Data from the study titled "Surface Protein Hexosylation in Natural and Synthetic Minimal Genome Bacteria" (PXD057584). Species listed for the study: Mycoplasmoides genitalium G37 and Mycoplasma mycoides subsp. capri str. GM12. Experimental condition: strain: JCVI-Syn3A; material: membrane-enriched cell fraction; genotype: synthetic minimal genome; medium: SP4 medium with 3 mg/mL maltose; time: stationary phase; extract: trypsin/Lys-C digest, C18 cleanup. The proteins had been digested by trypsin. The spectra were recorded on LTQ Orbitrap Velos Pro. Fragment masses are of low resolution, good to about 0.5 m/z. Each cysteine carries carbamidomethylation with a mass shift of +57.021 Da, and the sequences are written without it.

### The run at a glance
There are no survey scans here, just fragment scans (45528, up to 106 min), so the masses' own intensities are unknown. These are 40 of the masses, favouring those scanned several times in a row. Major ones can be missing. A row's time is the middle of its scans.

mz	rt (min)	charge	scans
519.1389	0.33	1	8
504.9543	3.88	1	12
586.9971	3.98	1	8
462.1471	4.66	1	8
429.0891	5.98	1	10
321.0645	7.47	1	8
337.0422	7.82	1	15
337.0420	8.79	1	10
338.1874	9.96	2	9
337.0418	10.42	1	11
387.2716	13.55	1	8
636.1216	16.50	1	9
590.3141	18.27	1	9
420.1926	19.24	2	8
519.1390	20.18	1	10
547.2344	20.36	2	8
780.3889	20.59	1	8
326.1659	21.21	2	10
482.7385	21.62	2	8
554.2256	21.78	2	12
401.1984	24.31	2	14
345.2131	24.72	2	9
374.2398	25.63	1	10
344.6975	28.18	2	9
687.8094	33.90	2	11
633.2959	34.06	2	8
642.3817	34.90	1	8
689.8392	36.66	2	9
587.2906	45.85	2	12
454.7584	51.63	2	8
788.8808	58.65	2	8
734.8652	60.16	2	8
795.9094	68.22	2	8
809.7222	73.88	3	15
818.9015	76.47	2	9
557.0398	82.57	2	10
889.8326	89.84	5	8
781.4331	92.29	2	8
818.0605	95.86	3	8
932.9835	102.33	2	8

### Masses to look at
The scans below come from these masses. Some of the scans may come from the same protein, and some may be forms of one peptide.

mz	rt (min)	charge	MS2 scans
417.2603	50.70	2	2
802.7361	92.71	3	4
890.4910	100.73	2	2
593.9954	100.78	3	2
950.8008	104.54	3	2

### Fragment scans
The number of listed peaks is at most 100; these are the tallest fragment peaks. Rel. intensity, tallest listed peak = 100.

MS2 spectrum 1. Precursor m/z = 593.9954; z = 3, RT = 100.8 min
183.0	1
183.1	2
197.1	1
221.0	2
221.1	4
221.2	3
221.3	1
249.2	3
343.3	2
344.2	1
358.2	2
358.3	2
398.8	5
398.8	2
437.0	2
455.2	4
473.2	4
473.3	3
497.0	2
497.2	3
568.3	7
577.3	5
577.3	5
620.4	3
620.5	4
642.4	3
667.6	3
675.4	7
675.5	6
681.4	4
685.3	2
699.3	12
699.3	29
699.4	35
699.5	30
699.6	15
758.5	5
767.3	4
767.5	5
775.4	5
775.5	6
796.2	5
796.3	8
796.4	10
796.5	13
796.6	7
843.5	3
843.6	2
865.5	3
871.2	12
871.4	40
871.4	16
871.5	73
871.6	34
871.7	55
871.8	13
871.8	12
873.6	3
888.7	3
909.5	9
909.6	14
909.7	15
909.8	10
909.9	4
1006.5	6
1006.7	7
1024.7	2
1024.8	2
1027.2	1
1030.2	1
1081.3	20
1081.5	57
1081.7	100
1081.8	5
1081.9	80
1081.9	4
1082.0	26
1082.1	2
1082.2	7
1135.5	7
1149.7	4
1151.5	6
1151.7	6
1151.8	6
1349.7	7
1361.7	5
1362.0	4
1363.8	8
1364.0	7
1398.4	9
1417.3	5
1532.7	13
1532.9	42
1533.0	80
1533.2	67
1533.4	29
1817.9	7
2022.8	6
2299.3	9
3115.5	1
Matched peaks:
y6: 675.4
y8 +PV: 871.5
y10 +PL: 1081.7
b4: 473.2
b6 +LI: 699.4
b7 +P: 796.5
b7^2: 398.8
b8 +L: 909.7
b9 +P: 1006.7
y14-18^2: 767.5
b5-18: 568.3
b6-18: 681.4
Peptide candidates:
- IDDELIPLPVNVDSIK: 0.90
From: UDP-galactopyranose mutase (glf, A0AAE2EHR4, Mycoplasma mycoides)

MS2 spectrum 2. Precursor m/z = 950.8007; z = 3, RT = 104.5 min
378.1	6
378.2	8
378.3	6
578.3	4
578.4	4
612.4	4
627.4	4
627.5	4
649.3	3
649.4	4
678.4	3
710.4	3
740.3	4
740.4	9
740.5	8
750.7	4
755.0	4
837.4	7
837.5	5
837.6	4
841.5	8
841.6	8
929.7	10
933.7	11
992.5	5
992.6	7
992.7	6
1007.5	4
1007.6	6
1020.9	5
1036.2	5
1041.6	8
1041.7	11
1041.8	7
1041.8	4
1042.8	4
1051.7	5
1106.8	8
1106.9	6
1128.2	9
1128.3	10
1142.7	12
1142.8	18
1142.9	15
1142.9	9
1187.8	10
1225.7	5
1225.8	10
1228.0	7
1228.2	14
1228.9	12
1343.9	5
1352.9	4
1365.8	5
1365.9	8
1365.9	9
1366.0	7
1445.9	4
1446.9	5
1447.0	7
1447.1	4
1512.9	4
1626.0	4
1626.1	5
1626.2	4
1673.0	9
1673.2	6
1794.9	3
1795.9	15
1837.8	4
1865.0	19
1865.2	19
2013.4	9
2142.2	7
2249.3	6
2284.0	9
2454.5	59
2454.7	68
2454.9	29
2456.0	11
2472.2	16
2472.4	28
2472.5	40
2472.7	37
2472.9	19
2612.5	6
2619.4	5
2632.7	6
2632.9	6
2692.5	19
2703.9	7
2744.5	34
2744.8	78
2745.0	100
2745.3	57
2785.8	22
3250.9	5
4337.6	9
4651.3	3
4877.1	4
Matched peaks:
y3 +CAK: 378.2
y5 +TV: 578.3
y6 +A: 649.4
y7 +T: 750.7
y8 +S: 837.4
y10 +GL: 1007.6
b12: 1365.9
b13 +F: 1512.9
b14 +I: 1626.1
b18: 2013.4
b23: 2472.5
y9-17: 933.7
y17-18^2: 929.7
b19-18^2: 1041.7
b23-18: 2454.5
b23-18^2: 1228.0
Peptide candidates:
- ALPTNINSYDYIFIGCGLSTATVCAK isolated at M+1: 0.35
- anything else: 0.65
From: UDP-galactopyranose mutase (glf, A0AAE2EHR4, Mycoplasma mycoides), if the peptide is right

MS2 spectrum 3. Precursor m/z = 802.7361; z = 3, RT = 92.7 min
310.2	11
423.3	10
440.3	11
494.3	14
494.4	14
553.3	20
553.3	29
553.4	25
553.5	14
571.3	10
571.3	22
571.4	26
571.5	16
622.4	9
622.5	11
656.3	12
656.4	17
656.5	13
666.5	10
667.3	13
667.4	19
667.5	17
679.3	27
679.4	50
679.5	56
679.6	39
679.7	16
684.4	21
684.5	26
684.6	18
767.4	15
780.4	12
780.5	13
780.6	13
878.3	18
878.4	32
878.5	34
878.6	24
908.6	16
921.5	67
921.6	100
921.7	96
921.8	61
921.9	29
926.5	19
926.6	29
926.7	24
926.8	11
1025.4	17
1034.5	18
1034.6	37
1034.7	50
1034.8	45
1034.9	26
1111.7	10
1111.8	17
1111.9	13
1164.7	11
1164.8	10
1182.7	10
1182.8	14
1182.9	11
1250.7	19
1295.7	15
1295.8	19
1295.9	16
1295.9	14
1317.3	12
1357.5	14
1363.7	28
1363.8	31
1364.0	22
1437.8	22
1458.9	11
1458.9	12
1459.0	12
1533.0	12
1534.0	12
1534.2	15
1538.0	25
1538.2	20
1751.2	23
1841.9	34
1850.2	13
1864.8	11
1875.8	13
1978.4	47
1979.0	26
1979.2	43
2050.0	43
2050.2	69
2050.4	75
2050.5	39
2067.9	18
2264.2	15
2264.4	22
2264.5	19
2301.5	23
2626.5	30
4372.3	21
Matched peaks: no assignments
Peptide candidates: no peptide assigned

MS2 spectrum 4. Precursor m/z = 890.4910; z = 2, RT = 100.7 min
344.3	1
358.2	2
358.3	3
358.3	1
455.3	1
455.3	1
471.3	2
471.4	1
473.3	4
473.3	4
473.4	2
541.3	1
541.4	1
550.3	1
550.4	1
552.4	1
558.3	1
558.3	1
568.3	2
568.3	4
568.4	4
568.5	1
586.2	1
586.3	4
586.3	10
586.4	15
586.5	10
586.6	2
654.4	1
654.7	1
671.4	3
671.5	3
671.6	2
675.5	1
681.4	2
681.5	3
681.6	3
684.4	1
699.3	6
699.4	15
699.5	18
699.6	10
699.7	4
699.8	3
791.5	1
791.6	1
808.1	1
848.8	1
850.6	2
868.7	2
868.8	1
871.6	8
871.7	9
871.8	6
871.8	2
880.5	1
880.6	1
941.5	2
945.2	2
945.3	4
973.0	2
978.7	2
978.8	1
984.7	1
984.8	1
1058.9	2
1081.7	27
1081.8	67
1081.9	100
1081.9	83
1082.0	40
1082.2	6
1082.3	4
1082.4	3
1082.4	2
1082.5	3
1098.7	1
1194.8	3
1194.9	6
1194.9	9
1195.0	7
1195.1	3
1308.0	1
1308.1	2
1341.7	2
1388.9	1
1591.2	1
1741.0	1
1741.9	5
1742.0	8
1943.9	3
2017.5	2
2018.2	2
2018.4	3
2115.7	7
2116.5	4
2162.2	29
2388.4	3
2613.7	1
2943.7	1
Same neutral mass as scan 1, at another charge and at about the same time. Shared peaks include scan 1's b4, b6, y6, y8 and y10.
Matched peaks:
y6: 675.5
y8 +PV: 871.7
y10 +PL: 1081.9
y11 +I: 1194.9
y12 +L: 1308.1
b4: 473.3
b5 +L: 586.4
b6 +I: 699.5
b5-18: 568.4
b6-18: 681.5
a6: 671.5
Peptide candidates:
- IDDELIPLPVNVDSIK: 0.90
From: UDP-galactopyranose mutase (glf, A0AAE2EHR4, Mycoplasma mycoides)

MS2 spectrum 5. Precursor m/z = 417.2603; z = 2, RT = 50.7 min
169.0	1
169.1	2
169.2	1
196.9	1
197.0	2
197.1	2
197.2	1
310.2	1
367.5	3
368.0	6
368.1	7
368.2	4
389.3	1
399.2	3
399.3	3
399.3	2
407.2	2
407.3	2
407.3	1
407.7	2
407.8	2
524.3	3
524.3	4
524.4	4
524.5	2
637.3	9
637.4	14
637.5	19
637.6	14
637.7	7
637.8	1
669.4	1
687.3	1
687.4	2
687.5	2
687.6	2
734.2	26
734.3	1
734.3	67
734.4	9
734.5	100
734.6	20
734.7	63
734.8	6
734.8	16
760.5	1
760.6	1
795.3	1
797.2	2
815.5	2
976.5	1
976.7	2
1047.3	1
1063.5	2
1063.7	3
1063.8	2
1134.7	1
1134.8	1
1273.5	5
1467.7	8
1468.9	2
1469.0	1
Matched peaks:
y4: 524.3
y5 +I: 637.5
y6 +P: 734.5
y6^2: 368.1
b2 +VP: 197.1
b6: 687.5
Peptide candidates:
- VPIYLTK: 0.90
From: UDP-galactopyranose mutase (glf, A0AAE2EHR4, Mycoplasma mycoides)

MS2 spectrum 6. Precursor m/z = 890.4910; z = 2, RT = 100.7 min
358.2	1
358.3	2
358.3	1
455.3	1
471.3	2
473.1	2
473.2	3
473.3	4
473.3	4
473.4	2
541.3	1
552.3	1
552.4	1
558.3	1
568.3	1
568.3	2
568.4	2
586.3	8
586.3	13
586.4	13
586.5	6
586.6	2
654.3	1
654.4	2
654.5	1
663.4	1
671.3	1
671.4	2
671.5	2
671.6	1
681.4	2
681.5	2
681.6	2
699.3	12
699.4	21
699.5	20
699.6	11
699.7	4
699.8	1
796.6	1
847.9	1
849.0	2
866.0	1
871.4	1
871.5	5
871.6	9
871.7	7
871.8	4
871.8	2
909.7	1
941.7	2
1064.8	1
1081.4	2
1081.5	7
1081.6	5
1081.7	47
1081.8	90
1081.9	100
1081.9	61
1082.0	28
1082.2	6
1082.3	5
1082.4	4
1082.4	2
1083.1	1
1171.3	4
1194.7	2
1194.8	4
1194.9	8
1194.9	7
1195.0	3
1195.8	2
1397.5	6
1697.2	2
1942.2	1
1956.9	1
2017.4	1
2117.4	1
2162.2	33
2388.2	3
The same precursor as scan 4 and at about the same time. Shared peaks include scan 4's b4, b5, b6, y8, y10 and y11.
Matched peaks:
y8: 871.6
y10 +PL: 1081.9
y11 +I: 1194.9
b4: 473.3
b5 +L: 586.3
b6 +I: 699.4
b5-18: 568.3
Peptide candidates:
- IDDELIPLPVNVDSIK: 0.90
From: UDP-galactopyranose mutase (glf, A0AAE2EHR4, Mycoplasma mycoides)

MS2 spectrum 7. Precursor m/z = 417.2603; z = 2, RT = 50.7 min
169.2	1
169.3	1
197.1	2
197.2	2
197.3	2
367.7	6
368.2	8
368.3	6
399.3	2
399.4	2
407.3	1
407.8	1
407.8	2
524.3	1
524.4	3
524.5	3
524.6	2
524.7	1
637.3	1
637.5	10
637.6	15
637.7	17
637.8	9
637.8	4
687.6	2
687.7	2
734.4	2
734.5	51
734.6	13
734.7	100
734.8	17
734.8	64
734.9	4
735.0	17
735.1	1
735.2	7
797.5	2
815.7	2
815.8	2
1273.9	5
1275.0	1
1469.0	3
The same precursor as scan 5 and at about the same time. The peaks in common include that scan's b2, b6, y4, y5, y6 and y6^2.
Matched peaks:
y4: 524.5
y5 +I: 637.7
y6 +P: 734.7
y6^2: 368.2
b2 +VP: 197.2
b6: 687.6
Peptide candidates:
- VPIYLTK: 0.90
From: UDP-galactopyranose mutase (glf, A0AAE2EHR4, Mycoplasma mycoides)

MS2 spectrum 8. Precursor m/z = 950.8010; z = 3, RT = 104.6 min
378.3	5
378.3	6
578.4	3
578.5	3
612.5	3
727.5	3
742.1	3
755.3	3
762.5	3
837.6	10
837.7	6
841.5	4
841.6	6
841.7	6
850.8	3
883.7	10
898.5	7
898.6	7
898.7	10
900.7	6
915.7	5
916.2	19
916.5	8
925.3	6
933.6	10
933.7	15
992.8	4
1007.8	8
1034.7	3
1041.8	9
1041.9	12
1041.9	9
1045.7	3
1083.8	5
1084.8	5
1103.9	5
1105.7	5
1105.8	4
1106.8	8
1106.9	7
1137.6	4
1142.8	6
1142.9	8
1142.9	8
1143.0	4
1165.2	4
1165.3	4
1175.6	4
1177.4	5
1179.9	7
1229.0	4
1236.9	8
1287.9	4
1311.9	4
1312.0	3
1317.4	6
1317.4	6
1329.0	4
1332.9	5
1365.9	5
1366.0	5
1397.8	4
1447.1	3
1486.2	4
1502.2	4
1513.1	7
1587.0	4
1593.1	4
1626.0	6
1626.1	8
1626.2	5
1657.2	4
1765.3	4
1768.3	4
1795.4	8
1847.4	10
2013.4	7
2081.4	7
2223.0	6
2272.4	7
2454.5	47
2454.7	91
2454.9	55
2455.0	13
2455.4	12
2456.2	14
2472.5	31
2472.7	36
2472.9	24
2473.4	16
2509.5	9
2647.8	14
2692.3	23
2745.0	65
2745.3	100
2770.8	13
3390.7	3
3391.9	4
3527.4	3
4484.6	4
Matched peaks: no assignments
Peptide candidates: not identified

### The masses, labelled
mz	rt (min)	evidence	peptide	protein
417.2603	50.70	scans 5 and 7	VPIYLTK	glf
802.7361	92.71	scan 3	no label	-
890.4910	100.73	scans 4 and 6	IDDELIPLPVNVDSIK	glf
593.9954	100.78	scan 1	IDDELIPLPVNVDSIK	glf
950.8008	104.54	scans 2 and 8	ALPTNINSYDYIFIGCGLSTATVCAK isolated at M+1 (only a guess)	glf, if the peptide is right

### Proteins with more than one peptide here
- Scans 1, 4, 5, 6 and 7: 2 peptides of UDP-galactopyranose mutase (glf, A0AAE2EHR4, Mycoplasma mycoides). These scans cover residues 97-112 and 182-188 of its 395 residues. Scan 2 may belong here too.